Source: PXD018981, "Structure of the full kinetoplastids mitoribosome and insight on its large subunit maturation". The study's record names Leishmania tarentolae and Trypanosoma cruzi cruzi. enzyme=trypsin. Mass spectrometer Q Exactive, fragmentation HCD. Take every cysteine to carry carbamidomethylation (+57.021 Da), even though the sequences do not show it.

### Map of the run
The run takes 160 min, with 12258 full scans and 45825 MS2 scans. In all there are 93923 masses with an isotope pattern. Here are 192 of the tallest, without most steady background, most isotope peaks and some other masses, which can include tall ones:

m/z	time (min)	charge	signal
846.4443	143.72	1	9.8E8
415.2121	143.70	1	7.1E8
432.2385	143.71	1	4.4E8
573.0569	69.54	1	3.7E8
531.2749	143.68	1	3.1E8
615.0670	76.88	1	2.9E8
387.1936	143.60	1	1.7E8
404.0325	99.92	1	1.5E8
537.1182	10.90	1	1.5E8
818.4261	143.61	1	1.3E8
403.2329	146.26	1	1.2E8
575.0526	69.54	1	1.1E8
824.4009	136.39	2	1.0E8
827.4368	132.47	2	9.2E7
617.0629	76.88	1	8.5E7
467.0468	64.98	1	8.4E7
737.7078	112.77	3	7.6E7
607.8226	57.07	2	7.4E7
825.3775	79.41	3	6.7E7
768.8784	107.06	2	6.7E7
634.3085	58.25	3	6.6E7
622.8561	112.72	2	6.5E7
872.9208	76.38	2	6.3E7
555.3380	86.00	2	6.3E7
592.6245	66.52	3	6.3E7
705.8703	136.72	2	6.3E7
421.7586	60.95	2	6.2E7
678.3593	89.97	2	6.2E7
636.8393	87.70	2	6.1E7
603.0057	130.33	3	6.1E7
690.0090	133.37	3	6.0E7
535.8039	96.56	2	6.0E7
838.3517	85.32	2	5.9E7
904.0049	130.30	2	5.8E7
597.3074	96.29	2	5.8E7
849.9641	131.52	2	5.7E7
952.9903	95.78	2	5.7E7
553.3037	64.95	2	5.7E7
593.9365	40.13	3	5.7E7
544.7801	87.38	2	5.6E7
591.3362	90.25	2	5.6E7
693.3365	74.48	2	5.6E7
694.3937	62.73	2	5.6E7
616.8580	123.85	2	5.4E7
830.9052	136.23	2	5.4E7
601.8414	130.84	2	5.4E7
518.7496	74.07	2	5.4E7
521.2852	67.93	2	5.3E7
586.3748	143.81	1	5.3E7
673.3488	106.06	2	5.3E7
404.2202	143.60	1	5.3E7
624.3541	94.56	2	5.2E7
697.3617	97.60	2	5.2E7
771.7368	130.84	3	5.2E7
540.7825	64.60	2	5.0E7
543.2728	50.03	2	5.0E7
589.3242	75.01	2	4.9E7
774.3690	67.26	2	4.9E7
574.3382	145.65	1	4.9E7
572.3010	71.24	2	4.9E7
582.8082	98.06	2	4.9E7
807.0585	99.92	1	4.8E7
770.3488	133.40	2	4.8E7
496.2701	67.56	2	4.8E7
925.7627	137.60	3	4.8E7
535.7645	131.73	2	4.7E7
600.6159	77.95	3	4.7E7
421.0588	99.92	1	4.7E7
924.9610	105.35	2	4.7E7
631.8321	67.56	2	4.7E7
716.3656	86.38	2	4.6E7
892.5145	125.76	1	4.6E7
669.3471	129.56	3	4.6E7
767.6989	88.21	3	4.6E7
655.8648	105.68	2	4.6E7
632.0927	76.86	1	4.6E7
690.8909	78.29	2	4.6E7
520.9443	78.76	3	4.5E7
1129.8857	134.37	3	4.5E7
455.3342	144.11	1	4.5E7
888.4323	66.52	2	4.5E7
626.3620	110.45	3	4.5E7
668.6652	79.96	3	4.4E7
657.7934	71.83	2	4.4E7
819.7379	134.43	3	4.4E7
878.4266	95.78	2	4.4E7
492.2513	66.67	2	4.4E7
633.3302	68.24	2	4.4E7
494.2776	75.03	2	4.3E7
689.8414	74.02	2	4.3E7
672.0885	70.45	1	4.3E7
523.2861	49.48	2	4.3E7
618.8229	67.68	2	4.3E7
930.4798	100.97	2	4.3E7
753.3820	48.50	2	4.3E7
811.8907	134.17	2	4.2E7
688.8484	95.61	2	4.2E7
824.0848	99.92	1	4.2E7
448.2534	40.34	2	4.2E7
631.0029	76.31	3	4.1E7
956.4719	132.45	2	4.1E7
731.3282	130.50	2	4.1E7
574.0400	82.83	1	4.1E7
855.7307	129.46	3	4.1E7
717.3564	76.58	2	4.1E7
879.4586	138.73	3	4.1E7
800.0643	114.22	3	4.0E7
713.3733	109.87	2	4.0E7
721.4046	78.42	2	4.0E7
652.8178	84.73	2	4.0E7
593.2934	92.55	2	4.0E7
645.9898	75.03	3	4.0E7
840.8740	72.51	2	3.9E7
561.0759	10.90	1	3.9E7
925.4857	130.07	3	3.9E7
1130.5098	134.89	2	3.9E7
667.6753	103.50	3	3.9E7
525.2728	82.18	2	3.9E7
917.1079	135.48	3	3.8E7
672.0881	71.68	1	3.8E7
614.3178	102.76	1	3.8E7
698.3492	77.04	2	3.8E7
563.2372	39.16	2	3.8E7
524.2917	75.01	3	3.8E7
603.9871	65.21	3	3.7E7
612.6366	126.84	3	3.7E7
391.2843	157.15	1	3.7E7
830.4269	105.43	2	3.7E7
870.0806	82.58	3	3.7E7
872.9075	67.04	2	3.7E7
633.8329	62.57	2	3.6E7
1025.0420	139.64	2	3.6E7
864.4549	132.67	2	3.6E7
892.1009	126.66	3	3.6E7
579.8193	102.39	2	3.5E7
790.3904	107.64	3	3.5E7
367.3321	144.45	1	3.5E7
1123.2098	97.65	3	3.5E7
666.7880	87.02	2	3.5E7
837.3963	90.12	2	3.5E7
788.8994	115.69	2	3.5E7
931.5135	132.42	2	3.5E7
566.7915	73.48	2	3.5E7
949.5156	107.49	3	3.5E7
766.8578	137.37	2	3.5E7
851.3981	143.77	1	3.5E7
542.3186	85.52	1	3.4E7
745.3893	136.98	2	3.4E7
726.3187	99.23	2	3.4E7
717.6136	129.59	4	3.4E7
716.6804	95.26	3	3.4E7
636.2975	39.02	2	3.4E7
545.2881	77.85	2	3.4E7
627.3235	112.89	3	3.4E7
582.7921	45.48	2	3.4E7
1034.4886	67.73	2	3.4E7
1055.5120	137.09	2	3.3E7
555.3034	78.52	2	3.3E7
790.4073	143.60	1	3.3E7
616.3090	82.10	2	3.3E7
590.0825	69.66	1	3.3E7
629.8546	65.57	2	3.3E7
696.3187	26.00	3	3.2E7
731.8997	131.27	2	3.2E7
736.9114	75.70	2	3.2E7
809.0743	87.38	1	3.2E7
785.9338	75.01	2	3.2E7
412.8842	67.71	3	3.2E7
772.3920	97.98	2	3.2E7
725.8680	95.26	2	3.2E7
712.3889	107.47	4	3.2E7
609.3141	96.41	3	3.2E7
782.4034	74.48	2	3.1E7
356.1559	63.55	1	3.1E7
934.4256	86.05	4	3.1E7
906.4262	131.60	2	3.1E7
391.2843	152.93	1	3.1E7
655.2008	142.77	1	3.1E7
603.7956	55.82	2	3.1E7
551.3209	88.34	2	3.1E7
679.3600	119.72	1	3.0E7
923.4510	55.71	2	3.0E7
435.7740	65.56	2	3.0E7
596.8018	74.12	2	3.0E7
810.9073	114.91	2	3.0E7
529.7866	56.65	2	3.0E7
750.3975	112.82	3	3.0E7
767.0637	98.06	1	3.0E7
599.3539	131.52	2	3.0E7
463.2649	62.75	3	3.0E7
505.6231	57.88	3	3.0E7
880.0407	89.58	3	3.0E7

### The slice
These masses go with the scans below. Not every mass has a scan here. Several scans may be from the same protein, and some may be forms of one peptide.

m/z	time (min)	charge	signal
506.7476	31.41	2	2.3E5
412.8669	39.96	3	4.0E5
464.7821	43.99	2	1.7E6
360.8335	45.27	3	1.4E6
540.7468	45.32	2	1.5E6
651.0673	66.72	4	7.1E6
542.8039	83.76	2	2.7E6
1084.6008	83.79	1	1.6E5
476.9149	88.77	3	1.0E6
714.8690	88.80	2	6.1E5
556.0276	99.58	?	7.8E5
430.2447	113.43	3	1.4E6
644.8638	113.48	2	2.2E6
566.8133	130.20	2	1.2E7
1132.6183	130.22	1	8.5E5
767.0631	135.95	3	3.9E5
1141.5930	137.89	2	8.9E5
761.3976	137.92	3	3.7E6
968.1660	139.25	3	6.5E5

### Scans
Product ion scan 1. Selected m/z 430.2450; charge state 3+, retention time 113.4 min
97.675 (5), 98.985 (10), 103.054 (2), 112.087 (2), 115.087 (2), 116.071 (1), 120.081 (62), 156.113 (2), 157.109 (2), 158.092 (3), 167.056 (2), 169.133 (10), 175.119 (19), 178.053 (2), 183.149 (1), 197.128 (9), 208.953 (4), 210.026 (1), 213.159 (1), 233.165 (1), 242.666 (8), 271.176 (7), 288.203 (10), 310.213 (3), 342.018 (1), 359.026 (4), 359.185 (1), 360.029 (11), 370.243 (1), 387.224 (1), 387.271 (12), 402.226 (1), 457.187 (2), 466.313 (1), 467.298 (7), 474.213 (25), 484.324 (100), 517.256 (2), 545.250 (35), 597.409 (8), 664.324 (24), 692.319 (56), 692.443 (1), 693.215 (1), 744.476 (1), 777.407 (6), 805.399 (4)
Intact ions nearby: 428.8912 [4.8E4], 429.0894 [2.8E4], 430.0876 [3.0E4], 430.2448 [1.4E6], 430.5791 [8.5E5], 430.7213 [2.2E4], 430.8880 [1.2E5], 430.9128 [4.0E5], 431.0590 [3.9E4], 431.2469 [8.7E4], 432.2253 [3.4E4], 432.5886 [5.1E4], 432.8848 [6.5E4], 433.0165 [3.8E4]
Identified fragments:
| m/z | ion |
|---|---|
| 175.12 | y1 +R |
| 288.20 | y2 +L |
| 387.27 | y3 +V |
| 484.32 | y4 +P |
| 242.67 | y4++ |
| 597.41 | y5 +L |
| 744.48 | y6 +F |
| 359.19 | b3 +RAM |
| 474.21 | b4 +D |
| 545.25 | b5 +A |
| 692.32 | b6 +F |
| 805.40 | b7 +L |
| 157.11 | y1-H2O |
| 158.09 | y1-NH3 |
| 271.18 | y2-NH3 |
| 370.24 | y3-NH3 |
| 466.31 | y4-H2O |
| 467.30 | y4-NH3 |
| 457.19 | b4-NH3 |
| 517.26 | a5 |
| 664.32 | a6 |
| 777.41 | a7 |
| 169.13 | PV-CO internal |
| 197.13 | PV internal |
| 213.16 | VL internal |
| 310.21 | LPV internal |
| 112.09 | imm(R-NH3) |
| 120.08 | imm(F) |
Proposed sequence: RAMDAFLPVLR - 0.99

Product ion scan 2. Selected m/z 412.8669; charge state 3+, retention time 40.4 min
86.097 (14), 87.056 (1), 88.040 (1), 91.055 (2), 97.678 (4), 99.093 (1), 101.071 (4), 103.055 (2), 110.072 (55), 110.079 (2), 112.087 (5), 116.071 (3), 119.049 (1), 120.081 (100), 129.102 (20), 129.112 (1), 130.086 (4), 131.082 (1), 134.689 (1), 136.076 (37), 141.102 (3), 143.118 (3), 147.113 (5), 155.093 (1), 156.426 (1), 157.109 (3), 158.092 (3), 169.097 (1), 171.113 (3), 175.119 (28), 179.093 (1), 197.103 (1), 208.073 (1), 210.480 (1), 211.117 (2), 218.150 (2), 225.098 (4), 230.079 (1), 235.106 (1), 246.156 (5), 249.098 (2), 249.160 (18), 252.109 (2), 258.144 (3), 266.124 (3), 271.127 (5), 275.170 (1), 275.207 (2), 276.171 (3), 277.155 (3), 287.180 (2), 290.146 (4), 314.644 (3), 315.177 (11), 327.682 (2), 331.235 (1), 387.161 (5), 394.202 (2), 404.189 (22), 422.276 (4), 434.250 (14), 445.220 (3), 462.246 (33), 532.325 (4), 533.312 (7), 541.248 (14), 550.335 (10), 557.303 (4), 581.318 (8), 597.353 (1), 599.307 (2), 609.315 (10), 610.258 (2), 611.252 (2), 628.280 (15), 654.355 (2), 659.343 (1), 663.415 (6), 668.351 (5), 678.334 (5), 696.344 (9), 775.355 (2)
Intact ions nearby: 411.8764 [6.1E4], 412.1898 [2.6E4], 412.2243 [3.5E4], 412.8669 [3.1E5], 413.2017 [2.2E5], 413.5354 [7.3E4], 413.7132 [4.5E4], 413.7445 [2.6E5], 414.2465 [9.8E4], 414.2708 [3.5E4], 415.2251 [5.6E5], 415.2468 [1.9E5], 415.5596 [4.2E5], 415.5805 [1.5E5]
Identified fragments:
| m/z | ion |
|---|---|
| 175.12 | y1 +R |
| 290.15 | y2 +D |
| 404.19 | y3 +N |
| 541.25 | y4 +H |
| 271.13 | y4++ |
| 628.28 | y5 +S |
| 314.64 | y5++ |
| 775.36 | y6 +F |
| 315.18 | b3 +RAS |
| 158.09 | b3++ |
| 462.25 | b4 +F |
| 609.32 | b5 +F |
| 696.34 | b6 +S |
| 157.11 | y1-H2O |
| 387.16 | y3-NH3 |
| 611.25 | y5-NH3 |
| 211.12 | b2-NH3 |
| 445.22 | b4-NH3 |
| 678.33 | b6-H2O |
| 129.11 | a1 |
| 287.18 | a3 |
| 434.25 | a4 |
| 581.32 | a5 |
| 668.35 | a6 |
| 197.10 | SH-CO internal |
| 225.10 | SH internal |
| 230.08 | ND internal |
| 235.11 | SF internal |
| 252.11 | HN internal |
| 87.06 | imm(N) |
| 88.04 | imm(D) |
| 110.07 | imm(H) |
| 112.09 | imm(R-NH3) |
| 120.08 | imm(F) |
Proposed sequence: RASFFSHNDR - 0.99

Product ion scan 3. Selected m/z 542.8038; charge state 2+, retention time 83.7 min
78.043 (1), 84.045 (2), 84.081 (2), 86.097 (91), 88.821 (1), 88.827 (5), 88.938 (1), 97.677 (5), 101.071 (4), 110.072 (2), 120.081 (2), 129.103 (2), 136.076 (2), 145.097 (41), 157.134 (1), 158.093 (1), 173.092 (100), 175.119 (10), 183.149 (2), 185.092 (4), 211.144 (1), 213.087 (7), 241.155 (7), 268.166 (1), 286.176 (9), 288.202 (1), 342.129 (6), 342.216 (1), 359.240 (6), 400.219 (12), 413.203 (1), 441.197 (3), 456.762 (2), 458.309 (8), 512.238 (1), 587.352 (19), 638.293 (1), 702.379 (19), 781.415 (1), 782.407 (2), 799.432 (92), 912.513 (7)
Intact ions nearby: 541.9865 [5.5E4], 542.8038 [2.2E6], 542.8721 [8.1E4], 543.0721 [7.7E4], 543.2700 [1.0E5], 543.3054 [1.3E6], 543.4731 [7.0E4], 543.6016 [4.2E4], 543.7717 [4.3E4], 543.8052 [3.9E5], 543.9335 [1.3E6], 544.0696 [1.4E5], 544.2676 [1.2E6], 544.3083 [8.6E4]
Identified fragments:
| m/z | ion |
|---|---|
| 175.12 | y1 +R |
| 288.20 | y2 +L |
| 359.24 | y3 +A |
| 458.31 | y4 +V |
| 587.35 | y5 +E |
| 702.38 | y6 +D |
| 799.43 | y7 +P |
| 400.22 | y7++ |
| 912.51 | y8 +L |
| 456.76 | y8++ |
| 173.09 | b2 +TA |
| 286.18 | b3 +L |
| 158.09 | y1-NH3 |
| 342.22 | y3-NH3 |
| 781.42 | y7-H2O |
| 782.41 | y7-NH3 |
| 268.17 | b3-H2O |
| 145.10 | a2 |
| 183.15 | LP-CO internal |
| 185.09 | PD-CO internal |
| 211.14 | LP internal |
| 213.09 | PD internal |
| 342.13 | PDE internal |
| 441.20 | PDEV internal |
| 512.24 | PDEVA internal |
| 84.05 | imm(E-H2O) |
| 86.10 | imm(L/I) |
Proposed sequence: TALPDEVALR - 0.99

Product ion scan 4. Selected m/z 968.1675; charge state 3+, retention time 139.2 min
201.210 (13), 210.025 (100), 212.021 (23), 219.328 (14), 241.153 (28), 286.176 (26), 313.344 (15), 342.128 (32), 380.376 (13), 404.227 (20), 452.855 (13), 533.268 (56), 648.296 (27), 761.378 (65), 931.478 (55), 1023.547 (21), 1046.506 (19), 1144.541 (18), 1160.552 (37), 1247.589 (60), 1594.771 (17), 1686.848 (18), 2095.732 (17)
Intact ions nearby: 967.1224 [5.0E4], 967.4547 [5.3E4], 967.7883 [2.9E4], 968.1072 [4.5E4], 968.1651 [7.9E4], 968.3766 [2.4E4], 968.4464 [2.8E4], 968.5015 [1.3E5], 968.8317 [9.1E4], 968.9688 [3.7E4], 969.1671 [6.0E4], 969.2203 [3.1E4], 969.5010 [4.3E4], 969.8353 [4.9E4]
Identified fragments:
| m/z | ion |
|---|---|
| 404.23 | y3 +TQR |
| 533.27 | y4 +E |
| 648.30 | y5 +D |
| 761.38 | y6 +L |
| 931.48 | y8 +GI |
| 1046.51 | y9 +D |
| 1160.55 | y10 +N |
| 1247.59 | y11 +S |
| 1594.77 | y14 +FSI |
| 286.18 | b3 +TAL |
| 342.13 | PDE internal |
Proposed sequence: TALPDEVALRELFSISNDGILDETQR - 0.90

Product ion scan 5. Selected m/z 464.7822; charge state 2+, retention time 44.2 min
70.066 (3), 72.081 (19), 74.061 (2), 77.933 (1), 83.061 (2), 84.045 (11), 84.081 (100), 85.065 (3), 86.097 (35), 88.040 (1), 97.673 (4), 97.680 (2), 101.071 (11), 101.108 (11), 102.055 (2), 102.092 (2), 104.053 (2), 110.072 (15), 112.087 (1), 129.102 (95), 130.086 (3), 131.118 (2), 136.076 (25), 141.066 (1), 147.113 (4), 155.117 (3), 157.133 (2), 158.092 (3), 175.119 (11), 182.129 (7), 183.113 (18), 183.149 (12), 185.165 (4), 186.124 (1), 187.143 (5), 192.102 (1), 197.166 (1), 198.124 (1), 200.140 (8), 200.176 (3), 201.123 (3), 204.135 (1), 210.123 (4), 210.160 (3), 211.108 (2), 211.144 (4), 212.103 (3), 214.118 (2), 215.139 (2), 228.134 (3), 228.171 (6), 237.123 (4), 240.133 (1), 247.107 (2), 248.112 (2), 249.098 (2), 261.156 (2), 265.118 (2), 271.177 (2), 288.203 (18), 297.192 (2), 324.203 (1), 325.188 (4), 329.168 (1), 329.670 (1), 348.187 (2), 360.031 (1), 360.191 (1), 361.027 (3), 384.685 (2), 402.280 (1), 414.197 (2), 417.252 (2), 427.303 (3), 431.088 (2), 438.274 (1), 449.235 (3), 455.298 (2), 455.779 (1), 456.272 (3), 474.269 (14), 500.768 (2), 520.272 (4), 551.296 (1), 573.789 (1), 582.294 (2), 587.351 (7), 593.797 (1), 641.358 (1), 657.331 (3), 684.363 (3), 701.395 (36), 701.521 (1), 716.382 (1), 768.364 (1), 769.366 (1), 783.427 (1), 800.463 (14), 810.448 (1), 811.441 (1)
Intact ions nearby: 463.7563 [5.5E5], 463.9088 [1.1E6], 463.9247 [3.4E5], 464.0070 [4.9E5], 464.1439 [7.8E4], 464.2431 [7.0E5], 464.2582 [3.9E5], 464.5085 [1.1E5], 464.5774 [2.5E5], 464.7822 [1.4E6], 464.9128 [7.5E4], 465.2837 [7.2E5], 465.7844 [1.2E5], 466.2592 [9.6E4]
Identified fragments:
| m/z | ion |
|---|---|
| 175.12 | y1 +R |
| 288.20 | y2 +I |
| 474.27 | y4 +GE |
| 587.35 | y5 +I |
| 701.40 | y6 +N |
| 800.46 | y7 +V |
| 228.17 | b2 +KV |
| 455.30 | b4 +NI |
| 641.36 | b6 +GE |
| 158.09 | y1-NH3 |
| 271.18 | y2-NH3 |
| 684.36 | y6-NH3 |
| 210.16 | b2-H2O |
| 211.14 | b2-NH3 |
| 324.20 | b3-H2O |
| 325.19 | b3-NH3 |
| 438.27 | b4-NH3 |
| 101.11 | a1 |
| 200.18 | a2 |
| 427.30 | a4 |
| 455.78 | precursor-H2O++ |
| 456.27 | precursor-NH3++ |
| 414.20 | NIGE internal |
| 72.08 | imm(V) |
| 84.05 | imm(E-H2O) |
| 84.08 | imm(K-NH3) |
| 86.10 | imm(L/I) |
| 102.06 | imm(E) |
| 112.09 | imm(R-NH3) |
Proposed sequence: KVNIGEIR - 0.99
Probable co-eluting peptide: QVYTLQHATSGGK/3 at m/z 463.91, with y1 147.11, y2 204.14, b2 228.13, y3 261.16, y4 348.19, y5 449.24, y6 520.27, y7 657.33

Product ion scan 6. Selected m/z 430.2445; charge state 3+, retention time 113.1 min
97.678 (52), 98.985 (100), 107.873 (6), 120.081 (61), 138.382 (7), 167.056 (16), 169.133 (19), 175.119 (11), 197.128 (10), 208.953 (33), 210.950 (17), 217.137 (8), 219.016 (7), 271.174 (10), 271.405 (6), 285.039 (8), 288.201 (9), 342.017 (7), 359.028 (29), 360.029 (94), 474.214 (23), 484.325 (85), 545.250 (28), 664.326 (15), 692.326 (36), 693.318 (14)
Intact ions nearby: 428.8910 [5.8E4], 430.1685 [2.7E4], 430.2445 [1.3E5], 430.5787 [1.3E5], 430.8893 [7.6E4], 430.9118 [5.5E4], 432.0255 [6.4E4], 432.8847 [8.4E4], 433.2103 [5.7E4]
Same precursor as scan 1 and at about the same time. Recurring here: scan 1's b4, b5, b6, y1, y2 and y4.
Identified fragments:
| m/z | ion |
|---|---|
| 175.12 | y1 +R |
| 288.20 | y2 +L |
| 484.33 | y4 +PV |
| 474.21 | b4 |
| 545.25 | b5 +A |
| 692.33 | b6 +F |
| 271.17 | y2-NH3 |
| 664.33 | a6 |
| 120.08 | imm(F) |
Proposed sequence: RAMDAFLPVLR - 0.99

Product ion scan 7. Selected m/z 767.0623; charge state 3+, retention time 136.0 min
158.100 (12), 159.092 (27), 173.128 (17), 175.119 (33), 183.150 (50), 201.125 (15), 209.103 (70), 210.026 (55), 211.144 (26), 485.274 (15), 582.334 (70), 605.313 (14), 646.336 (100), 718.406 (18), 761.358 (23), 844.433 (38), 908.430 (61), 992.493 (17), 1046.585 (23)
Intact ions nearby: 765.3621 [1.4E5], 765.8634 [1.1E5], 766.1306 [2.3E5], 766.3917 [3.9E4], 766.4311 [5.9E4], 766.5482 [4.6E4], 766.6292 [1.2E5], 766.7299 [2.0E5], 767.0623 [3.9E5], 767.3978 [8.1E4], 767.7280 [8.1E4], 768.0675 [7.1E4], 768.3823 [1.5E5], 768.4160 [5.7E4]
Identified fragments:
| m/z | ion |
|---|---|
| 175.12 | y1 +R |
| 646.34 | y5 |
| 761.36 | y6 +D |
| 908.43 | y7 +F |
| 209.10 | b2 +AH |
| 605.31 | b5 +PLW |
| 718.41 | b6 +I |
| 1046.59 | b9 +TNL |
| 582.33 | y5-CH4SO |
| 844.43 | y7-CH4SO |
| 183.15 | PL-CO internal |
| 211.14 | PL internal |
| 159.09 | imm(W) |
Proposed sequence: AHPLWITNLTGSVFDPLNM(ox)R selected as M+1 - 0.90

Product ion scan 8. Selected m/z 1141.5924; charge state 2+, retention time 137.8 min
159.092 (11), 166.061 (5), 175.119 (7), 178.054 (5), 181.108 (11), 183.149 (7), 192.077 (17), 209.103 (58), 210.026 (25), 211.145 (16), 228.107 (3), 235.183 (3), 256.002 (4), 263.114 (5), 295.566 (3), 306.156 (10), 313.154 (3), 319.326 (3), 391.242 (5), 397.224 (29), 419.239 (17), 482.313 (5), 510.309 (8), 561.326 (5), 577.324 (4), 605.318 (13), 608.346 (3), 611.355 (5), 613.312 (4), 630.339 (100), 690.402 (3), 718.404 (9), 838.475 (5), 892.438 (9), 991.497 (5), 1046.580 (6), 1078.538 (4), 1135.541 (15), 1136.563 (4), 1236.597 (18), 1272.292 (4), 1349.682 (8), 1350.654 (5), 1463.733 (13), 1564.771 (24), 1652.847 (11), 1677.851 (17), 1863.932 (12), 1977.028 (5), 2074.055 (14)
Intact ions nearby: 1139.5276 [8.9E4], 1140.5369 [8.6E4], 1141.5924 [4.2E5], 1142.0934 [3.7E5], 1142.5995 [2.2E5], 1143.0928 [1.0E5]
Identified fragments:
| m/z | ion |
|---|---|
| 175.12 | y1 +R |
| 630.34 | y5 |
| 892.44 | y7 +FD |
| 991.50 | y8 +V |
| 1078.54 | y9 +S |
| 1135.54 | y10 +G |
| 1236.60 | y11 +T |
| 1349.68 | y12 +L |
| 1463.73 | y13 +N |
| 1564.77 | y14 +T |
| 1677.85 | y15 +I |
| 1863.93 | y16 +W |
| 2074.06 | y18 +PL |
| 209.10 | b2 +AH |
| 306.16 | b3 +P |
| 419.24 | b4 +L |
| 605.32 | b5 +W |
| 718.40 | b6 +I |
| 1046.58 | b9 +TNL |
| 1652.85 | b15 |
| 1977.03 | b18 +PLN |
| 613.31 | y5-NH3 |
| 181.11 | a2 |
| 391.24 | a4 |
| 577.32 | a5 |
| 183.15 | PL-CO internal |
| 211.15 | PL internal |
| 397.22 | PLW internal |
| 510.31 | PLWI internal |
| 611.36 | PLWIT internal |
| 159.09 | imm(W) |
Proposed sequence: AHPLWITNLTGSVFDPLNMR - 0.99

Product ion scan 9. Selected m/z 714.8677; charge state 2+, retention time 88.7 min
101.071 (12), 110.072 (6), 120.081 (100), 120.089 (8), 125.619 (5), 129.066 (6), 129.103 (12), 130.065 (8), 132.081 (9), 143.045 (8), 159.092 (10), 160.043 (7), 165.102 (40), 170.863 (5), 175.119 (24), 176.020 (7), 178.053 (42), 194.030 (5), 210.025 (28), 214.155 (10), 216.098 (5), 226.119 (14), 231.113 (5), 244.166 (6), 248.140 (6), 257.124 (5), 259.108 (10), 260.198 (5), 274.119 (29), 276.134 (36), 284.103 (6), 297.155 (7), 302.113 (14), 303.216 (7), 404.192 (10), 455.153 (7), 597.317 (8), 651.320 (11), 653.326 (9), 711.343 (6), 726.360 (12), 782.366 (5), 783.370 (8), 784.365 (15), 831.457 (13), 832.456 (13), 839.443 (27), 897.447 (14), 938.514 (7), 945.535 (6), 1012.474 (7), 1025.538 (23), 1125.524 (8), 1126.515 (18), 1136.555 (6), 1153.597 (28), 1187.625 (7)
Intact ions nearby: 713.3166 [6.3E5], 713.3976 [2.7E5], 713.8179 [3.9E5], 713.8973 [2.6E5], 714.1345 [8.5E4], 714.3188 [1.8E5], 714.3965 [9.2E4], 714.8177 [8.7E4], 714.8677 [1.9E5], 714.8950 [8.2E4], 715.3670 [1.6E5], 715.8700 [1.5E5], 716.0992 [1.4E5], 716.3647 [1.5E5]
Identified fragments:
| m/z | ion |
|---|---|
| 303.22 | y2 +RK |
| 597.32 | y4 +YM |
| 726.36 | y5 +E |
| 839.44 | y6 +L |
| 938.51 | y7 +V |
| 1025.54 | y8 +S |
| 1153.60 | y9 +Q |
| 276.13 | b2 +FQ |
| 404.19 | b3 +Q |
| 1126.52 | b9 |
| 129.10 | y1-H2O |
| 259.11 | b2-NH3 |
| 248.14 | a2 |
| 101.07 | imm(Q) |
| 120.08 | imm(F) |
Proposed sequence: FQQSVLEYMRK - 0.99

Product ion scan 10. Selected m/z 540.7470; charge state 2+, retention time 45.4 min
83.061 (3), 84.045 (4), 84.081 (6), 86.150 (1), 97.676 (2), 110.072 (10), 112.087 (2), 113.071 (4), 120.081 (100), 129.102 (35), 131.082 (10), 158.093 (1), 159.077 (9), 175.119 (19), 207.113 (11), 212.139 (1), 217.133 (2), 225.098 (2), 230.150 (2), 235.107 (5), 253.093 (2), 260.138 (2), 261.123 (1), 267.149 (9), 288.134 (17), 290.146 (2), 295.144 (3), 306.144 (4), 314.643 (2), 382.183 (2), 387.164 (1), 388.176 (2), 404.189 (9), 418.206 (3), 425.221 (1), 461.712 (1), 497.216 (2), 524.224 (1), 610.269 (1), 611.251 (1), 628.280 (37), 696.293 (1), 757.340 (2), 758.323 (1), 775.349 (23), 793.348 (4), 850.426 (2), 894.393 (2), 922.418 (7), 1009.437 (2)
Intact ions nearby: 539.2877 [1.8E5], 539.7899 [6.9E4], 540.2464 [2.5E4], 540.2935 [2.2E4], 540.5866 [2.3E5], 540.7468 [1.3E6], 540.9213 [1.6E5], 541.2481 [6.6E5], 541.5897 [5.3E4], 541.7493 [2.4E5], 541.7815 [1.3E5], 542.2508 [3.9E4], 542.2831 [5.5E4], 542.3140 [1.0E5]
Against scan 2, the neutral mass is about 156.10 Da lighter. Shared peaks include scan 2's y1, y2, y3, y5, y5++ and y6. Moved by the same mass: that scan's b3 to 159.08 (b2 here), b4 to 306.14 (b3 here).
Identified fragments:
| m/z | ion |
|---|---|
| 175.12 | y1 +R |
| 290.15 | y2 +D |
| 404.19 | y3 +N |
| 628.28 | y5 +SH |
| 314.64 | y5++ |
| 775.35 | y6 +F |
| 388.18 | y6++ |
| 922.42 | y7 +F |
| 461.71 | y7++ |
| 159.08 | b2 +AS |
| 306.14 | b3 +F |
| 158.09 | y1-NH3 |
| 387.16 | y3-NH3 |
| 524.22 | y4-NH3 |
| 610.27 | y5-H2O |
| 611.25 | y5-NH3 |
| 757.34 | y6-H2O |
| 758.32 | y6-NH3 |
| 288.13 | b3-H2O |
| 131.08 | a2 |
| 207.11 | SF-CO internal |
| 225.10 | SH internal |
| 235.11 | SF internal |
| 267.15 | FF-CO internal |
| 295.14 | FF internal |
| 110.07 | imm(H) |
| 112.09 | imm(R-NH3) |
| 120.08 | imm(F) |
Proposed sequence: ASFFSHNDR - 0.99

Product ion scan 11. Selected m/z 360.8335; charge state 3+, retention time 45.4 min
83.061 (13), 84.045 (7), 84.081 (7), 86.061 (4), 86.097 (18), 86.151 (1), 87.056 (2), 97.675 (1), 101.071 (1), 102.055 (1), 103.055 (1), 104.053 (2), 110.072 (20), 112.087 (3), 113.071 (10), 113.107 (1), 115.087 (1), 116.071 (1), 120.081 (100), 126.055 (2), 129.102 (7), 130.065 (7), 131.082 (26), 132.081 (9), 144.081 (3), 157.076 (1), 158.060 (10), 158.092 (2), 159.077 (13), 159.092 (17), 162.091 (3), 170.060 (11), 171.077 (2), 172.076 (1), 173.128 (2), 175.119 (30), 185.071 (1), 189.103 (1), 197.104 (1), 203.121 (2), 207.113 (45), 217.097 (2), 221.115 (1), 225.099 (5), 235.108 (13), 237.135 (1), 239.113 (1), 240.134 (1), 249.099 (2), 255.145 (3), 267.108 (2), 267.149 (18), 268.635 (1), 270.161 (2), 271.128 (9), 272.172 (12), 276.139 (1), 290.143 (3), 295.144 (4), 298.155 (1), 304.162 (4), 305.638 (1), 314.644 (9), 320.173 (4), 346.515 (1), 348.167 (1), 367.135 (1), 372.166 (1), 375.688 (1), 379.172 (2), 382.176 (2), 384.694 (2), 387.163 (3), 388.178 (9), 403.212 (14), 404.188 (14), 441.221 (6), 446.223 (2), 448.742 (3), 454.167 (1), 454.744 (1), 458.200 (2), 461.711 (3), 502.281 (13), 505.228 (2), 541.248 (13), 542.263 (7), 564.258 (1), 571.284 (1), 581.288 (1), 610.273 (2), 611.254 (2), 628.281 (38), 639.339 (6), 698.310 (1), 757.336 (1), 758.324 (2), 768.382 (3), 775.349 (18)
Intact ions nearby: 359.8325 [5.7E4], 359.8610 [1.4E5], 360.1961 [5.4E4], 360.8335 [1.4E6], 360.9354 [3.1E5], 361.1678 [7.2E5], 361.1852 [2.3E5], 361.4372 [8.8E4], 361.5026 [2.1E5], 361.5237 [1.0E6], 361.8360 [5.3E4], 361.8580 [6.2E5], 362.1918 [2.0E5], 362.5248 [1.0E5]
Same neutral mass as scan 10, at another charge and at about the same time. Shared peaks include that scan's y1, y2, y3, y5, y5++, y6, y6++ and y7++.
Identified fragments:
| m/z | ion |
|---|---|
| 175.12 | y1 +R |
| 290.14 | y2 +D |
| 404.19 | y3 +N |
| 541.25 | y4 +H |
| 271.13 | y4++ |
| 628.28 | y5 +S |
| 314.64 | y5++ |
| 775.35 | y6 +F |
| 388.18 | y6++ |
| 461.71 | y7++ +F |
| 505.23 | y8++ +S |
| 159.08 | b2 +AS |
| 158.09 | y1-NH3 |
| 387.16 | y3-NH3 |
| 610.27 | y5-H2O |
| 611.25 | y5-NH3 |
| 305.64 | y5-H2O++ |
| 757.34 | y6-H2O |
| 758.32 | y6-NH3 |
| 379.17 | y6-H2O++ |
| 131.08 | a2 |
| 197.10 | SH-CO internal |
| 207.11 | SF-CO internal |
| 217.10 | SF-H2O internal |
| 225.10 | SH internal |
| 235.11 | SF internal |
| 267.15 | FF-CO internal |
| 295.14 | FF internal |
| 367.14 | HND internal |
| 372.17 | FSH internal |
| 382.18 | SFF internal |
| 454.17 | SHND internal |
| 87.06 | imm(N) |
| 110.07 | imm(H) |
| 112.09 | imm(R-NH3) |
| 120.08 | imm(F) |
Proposed sequence: ASFFSHNDR - 0.99
Probable co-eluting peptide: WKEHVMPR/3 at m/z 361.52, with y2 272.17, y3 403.21, y4 502.28, b4 581.29, y5 639.34, y6 768.38

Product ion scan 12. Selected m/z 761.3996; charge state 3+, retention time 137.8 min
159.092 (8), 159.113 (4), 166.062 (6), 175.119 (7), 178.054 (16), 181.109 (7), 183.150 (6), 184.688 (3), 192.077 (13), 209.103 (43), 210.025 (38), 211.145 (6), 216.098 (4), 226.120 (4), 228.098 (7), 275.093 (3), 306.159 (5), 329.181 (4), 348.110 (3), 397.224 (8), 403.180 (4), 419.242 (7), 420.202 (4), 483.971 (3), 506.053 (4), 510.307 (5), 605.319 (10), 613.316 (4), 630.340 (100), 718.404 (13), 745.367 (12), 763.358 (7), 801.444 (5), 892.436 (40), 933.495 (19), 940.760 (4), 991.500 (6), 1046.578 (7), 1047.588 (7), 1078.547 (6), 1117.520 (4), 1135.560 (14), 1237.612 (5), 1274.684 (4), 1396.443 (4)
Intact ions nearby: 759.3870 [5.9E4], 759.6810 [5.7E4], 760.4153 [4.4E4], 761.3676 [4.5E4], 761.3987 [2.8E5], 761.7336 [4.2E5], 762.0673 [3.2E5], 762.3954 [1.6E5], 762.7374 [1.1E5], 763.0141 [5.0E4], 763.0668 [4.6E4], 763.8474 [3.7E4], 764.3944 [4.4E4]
The same neutral mass as scan 8, in a different charge state and at about the same time. The peaks in common include that scan's b6, b9, y1, y5, y7, y8, y9 and y10.
Identified fragments:
| m/z | ion |
|---|---|
| 175.12 | y1 +R |
| 420.20 | y3 +NM |
| 630.34 | y5 +PL |
| 745.37 | y6 +D |
| 892.44 | y7 +F |
| 991.50 | y8 +V |
| 1078.55 | y9 +S |
| 1135.56 | y10 +G |
| 209.10 | b2 +AH |
| 306.16 | b3 +P |
| 419.24 | b4 +L |
| 605.32 | b5 +W |
| 718.40 | b6 +I |
| 933.50 | b8 +TN |
| 1046.58 | b9 +L |
| 403.18 | y3-NH3 |
| 613.32 | y5-NH3 |
| 801.44 | b7-H2O |
| 181.11 | a2 |
| 183.15 | PL-CO internal |
| 211.15 | PL internal |
| 216.10 | TN internal |
| 329.18 | ITN internal |
| 397.22 | PLW internal |
| 510.31 | PLWI internal |
| 159.09 | imm(W) |
| 1047.59 | b9 iso1 |
Proposed sequence: AHPLWITNLTGSVFDPLNMR - 0.99

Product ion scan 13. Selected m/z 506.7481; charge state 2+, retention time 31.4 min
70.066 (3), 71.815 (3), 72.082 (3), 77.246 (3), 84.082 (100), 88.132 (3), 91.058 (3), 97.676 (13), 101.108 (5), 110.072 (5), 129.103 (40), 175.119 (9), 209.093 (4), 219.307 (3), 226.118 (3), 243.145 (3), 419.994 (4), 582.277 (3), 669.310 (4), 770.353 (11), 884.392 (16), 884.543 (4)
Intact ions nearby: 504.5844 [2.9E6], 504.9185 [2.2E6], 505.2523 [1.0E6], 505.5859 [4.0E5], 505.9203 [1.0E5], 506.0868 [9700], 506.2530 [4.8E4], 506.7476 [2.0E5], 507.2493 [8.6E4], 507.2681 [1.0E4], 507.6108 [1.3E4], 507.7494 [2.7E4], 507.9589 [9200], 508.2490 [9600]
Identified fragments:
| m/z | ion |
|---|---|
| 175.12 | y1 +R |
| 582.28 | y4 +EMF |
| 669.31 | y5 +S |
| 770.35 | y6 +T |
| 884.39 | y7 +N |
| 243.15 | b2 +KN |
| 226.12 | b2-NH3 |
| 101.11 | a1 |
| 84.08 | imm(K-NH3) |
Proposed sequence: KNTSEMFR - 0.99

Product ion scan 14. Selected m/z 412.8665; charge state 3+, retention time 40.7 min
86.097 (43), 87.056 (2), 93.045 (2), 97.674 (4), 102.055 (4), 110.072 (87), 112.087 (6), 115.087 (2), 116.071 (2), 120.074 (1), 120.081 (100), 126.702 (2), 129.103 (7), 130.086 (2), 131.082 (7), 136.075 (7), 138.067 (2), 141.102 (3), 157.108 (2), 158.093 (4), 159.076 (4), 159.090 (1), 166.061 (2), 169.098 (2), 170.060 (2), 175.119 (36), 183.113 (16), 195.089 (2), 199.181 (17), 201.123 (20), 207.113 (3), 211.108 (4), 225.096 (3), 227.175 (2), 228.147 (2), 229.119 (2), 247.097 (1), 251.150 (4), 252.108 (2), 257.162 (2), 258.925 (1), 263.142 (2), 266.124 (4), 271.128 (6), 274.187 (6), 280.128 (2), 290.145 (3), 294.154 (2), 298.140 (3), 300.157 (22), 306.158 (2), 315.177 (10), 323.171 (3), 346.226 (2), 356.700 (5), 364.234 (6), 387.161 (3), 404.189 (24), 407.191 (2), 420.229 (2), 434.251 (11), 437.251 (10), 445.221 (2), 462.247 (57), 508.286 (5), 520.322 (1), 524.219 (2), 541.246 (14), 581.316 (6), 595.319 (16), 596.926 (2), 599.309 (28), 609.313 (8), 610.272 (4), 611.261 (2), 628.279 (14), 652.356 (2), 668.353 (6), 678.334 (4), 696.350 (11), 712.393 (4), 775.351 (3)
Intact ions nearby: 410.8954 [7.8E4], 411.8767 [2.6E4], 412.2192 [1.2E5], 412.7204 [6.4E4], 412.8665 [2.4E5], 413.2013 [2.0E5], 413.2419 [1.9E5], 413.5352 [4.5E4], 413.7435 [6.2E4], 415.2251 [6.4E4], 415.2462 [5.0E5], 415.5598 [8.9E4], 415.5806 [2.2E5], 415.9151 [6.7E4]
The same precursor as scan 2 and at about the same time. Shared peaks include scan 2's b6, y1, y2, y3, y4, y4++, y5 and y6.
Identified fragments:
| m/z | ion |
|---|---|
| 175.12 | y1 +R |
| 290.15 | y2 +D |
| 404.19 | y3 +N |
| 541.25 | y4 +H |
| 271.13 | y4++ |
| 628.28 | y5 +S |
| 775.35 | y6 +F |
| 228.15 | b2 +RA |
| 315.18 | b3 +S |
| 158.09 | b3++ |
| 462.25 | b4 +F |
| 609.31 | b5 +F |
| 696.35 | b6 +S |
| 157.11 | y1-H2O |
| 387.16 | y3-NH3 |
| 524.22 | y4-NH3 |
| 610.27 | y5-H2O |
| 611.26 | y5-NH3 |
| 445.22 | b4-NH3 |
| 678.33 | b6-H2O |
| 434.25 | a4 |
| 581.32 | a5 |
| 668.35 | a6 |
| 407.19 | precursor-NH3+++ |
| 131.08 | AS-CO internal |
| 159.08 | AS internal |
| 225.10 | SH internal |
| 252.11 | HN internal |
| 87.06 | imm(N) |
| 110.07 | imm(H) |
| 112.09 | imm(R-NH3) |
| 120.08 | imm(F) |
Proposed sequence: RASFFSHNDR - 0.99

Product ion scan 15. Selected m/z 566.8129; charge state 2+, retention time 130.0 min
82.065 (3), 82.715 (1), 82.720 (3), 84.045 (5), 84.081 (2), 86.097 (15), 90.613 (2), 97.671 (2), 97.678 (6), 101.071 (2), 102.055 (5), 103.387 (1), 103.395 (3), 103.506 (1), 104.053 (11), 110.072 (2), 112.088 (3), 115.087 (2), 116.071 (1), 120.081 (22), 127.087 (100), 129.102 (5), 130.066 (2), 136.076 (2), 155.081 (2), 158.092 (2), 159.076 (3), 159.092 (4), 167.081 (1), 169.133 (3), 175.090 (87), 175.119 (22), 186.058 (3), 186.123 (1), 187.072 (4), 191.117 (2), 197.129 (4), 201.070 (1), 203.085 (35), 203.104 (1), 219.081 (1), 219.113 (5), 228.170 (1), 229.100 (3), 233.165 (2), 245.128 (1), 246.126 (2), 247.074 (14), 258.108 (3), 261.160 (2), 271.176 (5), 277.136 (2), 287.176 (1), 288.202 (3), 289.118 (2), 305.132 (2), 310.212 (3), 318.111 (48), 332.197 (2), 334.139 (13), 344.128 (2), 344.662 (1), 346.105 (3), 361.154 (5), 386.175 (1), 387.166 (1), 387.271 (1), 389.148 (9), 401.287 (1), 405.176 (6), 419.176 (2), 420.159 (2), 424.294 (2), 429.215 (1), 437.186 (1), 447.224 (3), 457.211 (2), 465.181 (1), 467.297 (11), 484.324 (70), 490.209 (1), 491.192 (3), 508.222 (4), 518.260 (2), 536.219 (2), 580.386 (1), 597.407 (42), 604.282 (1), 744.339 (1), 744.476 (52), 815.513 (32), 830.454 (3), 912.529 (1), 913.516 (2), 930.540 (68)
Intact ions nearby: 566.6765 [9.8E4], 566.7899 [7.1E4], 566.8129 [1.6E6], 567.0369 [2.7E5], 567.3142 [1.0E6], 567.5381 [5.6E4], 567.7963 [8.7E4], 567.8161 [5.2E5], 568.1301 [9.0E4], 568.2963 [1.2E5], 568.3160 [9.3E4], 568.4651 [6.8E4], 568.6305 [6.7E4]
Relative to scan 6, the neutral mass is about 156.10 Da lighter. Recurring here: scan 6's y1, y2 and y4. Shifted by that mass: that scan's b4 to 318.11 (b3 here), b5 to 389.15 (b4 here), b6 to 536.22 (b5 here).
Identified fragments:
| m/z | ion |
|---|---|
| 175.12 | y1 +R |
| 288.20 | y2 +L |
| 387.27 | y3 +V |
| 484.32 | y4 +P |
| 597.41 | y5 +L |
| 744.48 | y6 +F |
| 815.51 | y7 +A |
| 930.54 | y8 +D |
| 203.09 | b2 +AM |
| 318.11 | b3 +D |
| 389.15 | b4 +A |
| 536.22 | b5 +F |
| 158.09 | y1-NH3 |
| 271.18 | y2-NH3 |
| 467.30 | y4-NH3 |
| 580.39 | y5-NH3 |
| 912.53 | y8-H2O |
| 913.52 | y8-NH3 |
| 175.09 | a2 |
| 361.15 | a4 |
| 508.22 | a5 |
| 159.08 | DA-CO internal |
| 169.13 | PV-CO internal |
| 187.07 | DA internal |
| 191.12 | AF-CO internal |
| 197.13 | PV internal |
| 219.08 | MD-CO internal |
| 219.11 | AF internal |
| 233.17 | FL-CO internal |
| 247.07 | MD internal |
| 261.16 | FL internal |
| 310.21 | LPV internal |
| 332.20 | AFL internal |
| 334.14 | DAF internal |
| 447.22 | DAFL internal |
| 465.18 | MDAF internal |
| 86.10 | imm(L/I) |
| 104.05 | imm(M) |
| 112.09 | imm(R-NH3) |
| 120.08 | imm(F) |
Proposed sequence: AMDAFLPVLR - 0.99

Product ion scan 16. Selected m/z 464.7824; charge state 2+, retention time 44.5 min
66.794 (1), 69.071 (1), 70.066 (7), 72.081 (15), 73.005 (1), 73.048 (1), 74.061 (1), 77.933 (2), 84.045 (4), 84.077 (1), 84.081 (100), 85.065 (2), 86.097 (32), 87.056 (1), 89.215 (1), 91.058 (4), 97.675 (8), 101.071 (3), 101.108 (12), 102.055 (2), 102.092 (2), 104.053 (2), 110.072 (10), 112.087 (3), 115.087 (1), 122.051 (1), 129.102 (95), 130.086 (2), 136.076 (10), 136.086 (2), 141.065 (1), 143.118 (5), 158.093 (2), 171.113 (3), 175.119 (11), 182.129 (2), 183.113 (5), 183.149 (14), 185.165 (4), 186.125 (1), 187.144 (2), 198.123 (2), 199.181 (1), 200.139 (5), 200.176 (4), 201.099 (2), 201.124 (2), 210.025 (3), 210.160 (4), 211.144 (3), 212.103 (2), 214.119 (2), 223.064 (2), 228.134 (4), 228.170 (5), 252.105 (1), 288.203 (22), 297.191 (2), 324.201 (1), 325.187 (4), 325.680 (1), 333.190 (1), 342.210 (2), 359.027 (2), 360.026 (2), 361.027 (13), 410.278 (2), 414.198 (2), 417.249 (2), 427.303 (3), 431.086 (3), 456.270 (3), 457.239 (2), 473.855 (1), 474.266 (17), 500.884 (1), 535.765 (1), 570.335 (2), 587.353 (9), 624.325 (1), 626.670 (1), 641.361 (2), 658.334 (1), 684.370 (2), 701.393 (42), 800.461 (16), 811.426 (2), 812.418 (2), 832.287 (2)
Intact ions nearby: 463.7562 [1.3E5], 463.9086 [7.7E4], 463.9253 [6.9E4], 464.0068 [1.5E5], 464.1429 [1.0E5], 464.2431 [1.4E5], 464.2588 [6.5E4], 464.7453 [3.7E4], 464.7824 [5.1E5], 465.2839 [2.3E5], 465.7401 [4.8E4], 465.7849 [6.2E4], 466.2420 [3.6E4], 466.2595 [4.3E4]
Same precursor as scan 5 and at about the same time. Shared peaks include that scan's b2, b6, y1, y2, y4, y5, y6 and y7.
Identified fragments:
| m/z | ion |
|---|---|
| 175.12 | y1 +R |
| 288.20 | y2 +I |
| 417.25 | y3 +E |
| 474.27 | y4 +G |
| 587.35 | y5 +I |
| 701.39 | y6 +N |
| 800.46 | y7 +V |
| 228.17 | b2 +KV |
| 342.21 | b3 +N |
| 641.36 | b6 +IGE |
| 158.09 | y1-NH3 |
| 457.24 | y4-NH3 |
| 684.37 | y6-NH3 |
| 210.16 | b2-H2O |
| 211.14 | b2-NH3 |
| 324.20 | b3-H2O |
| 325.19 | b3-NH3 |
| 101.11 | a1 |
| 200.18 | a2 |
| 456.27 | precursor-NH3++ |
| 414.20 | NIGE internal |
| 72.08 | imm(V) |
| 84.05 | imm(E-H2O) |
| 84.08 | imm(K-NH3) |
| 86.10 | imm(L/I) |
| 87.06 | imm(N) |
| 102.06 | imm(E) |
| 112.09 | imm(R-NH3) |
Proposed sequence: KVNIGEIR - 0.99

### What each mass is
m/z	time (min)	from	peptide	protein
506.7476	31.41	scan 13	KNTSEMFR	[acyl-carrier-protein] S-malonyltransferase (A0A640KTC9)
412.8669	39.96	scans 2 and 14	RASFFSHNDR	[acyl-carrier-protein] S-malonyltransferase (A0A640KTC9)
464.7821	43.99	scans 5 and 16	KVNIGEIR	[acyl-carrier-protein] S-malonyltransferase (A0A640KTC9)
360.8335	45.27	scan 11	ASFFSHNDR	[acyl-carrier-protein] S-malonyltransferase (A0A640KTC9)
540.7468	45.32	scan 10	ASFFSHNDR	[acyl-carrier-protein] S-malonyltransferase (A0A640KTC9)
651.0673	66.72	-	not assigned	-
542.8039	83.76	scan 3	TALPDEVALR	[acyl-carrier-protein] S-malonyltransferase (A0A640KTC9)
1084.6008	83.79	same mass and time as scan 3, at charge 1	TALPDEVALR	[acyl-carrier-protein] S-malonyltransferase (A0A640KTC9)
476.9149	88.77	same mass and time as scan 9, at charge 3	FQQSVLEYMRK	[acyl-carrier-protein] S-malonyltransferase (A0A640KTC9)
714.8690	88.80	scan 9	FQQSVLEYMRK	[acyl-carrier-protein] S-malonyltransferase (A0A640KTC9)
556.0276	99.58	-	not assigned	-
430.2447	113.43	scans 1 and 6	RAMDAFLPVLR	[acyl-carrier-protein] S-malonyltransferase (A0A640KTC9)
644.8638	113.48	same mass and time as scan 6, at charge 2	RAMDAFLPVLR	[acyl-carrier-protein] S-malonyltransferase (A0A640KTC9)
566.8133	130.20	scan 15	AMDAFLPVLR	[acyl-carrier-protein] S-malonyltransferase (A0A640KTC9)
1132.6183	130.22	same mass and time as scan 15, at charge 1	AMDAFLPVLR	[acyl-carrier-protein] S-malonyltransferase (A0A640KTC9)
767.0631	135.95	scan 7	AHPLWITNLTGSVFDPLNM(ox)R selected as M+1	[acyl-carrier-protein] S-malonyltransferase (A0A640KTC9)
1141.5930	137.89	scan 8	AHPLWITNLTGSVFDPLNMR	[acyl-carrier-protein] S-malonyltransferase (A0A640KTC9)
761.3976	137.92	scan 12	AHPLWITNLTGSVFDPLNMR	[acyl-carrier-protein] S-malonyltransferase (A0A640KTC9)
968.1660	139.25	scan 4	TALPDEVALRELFSISNDGILDETQR	[acyl-carrier-protein] S-malonyltransferase (A0A640KTC9)

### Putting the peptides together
- Scans 1, 2, 3, 4, 5, 6, 7, 8, 9, 10, 11, 12, 13, 14, 15 and 16: 10 peptides of [acyl-carrier-protein] S-malonyltransferase (LtaPh_3535100, A0A640KTC9). These scans cover residues 359-433 and 497-514 of its 532 residues.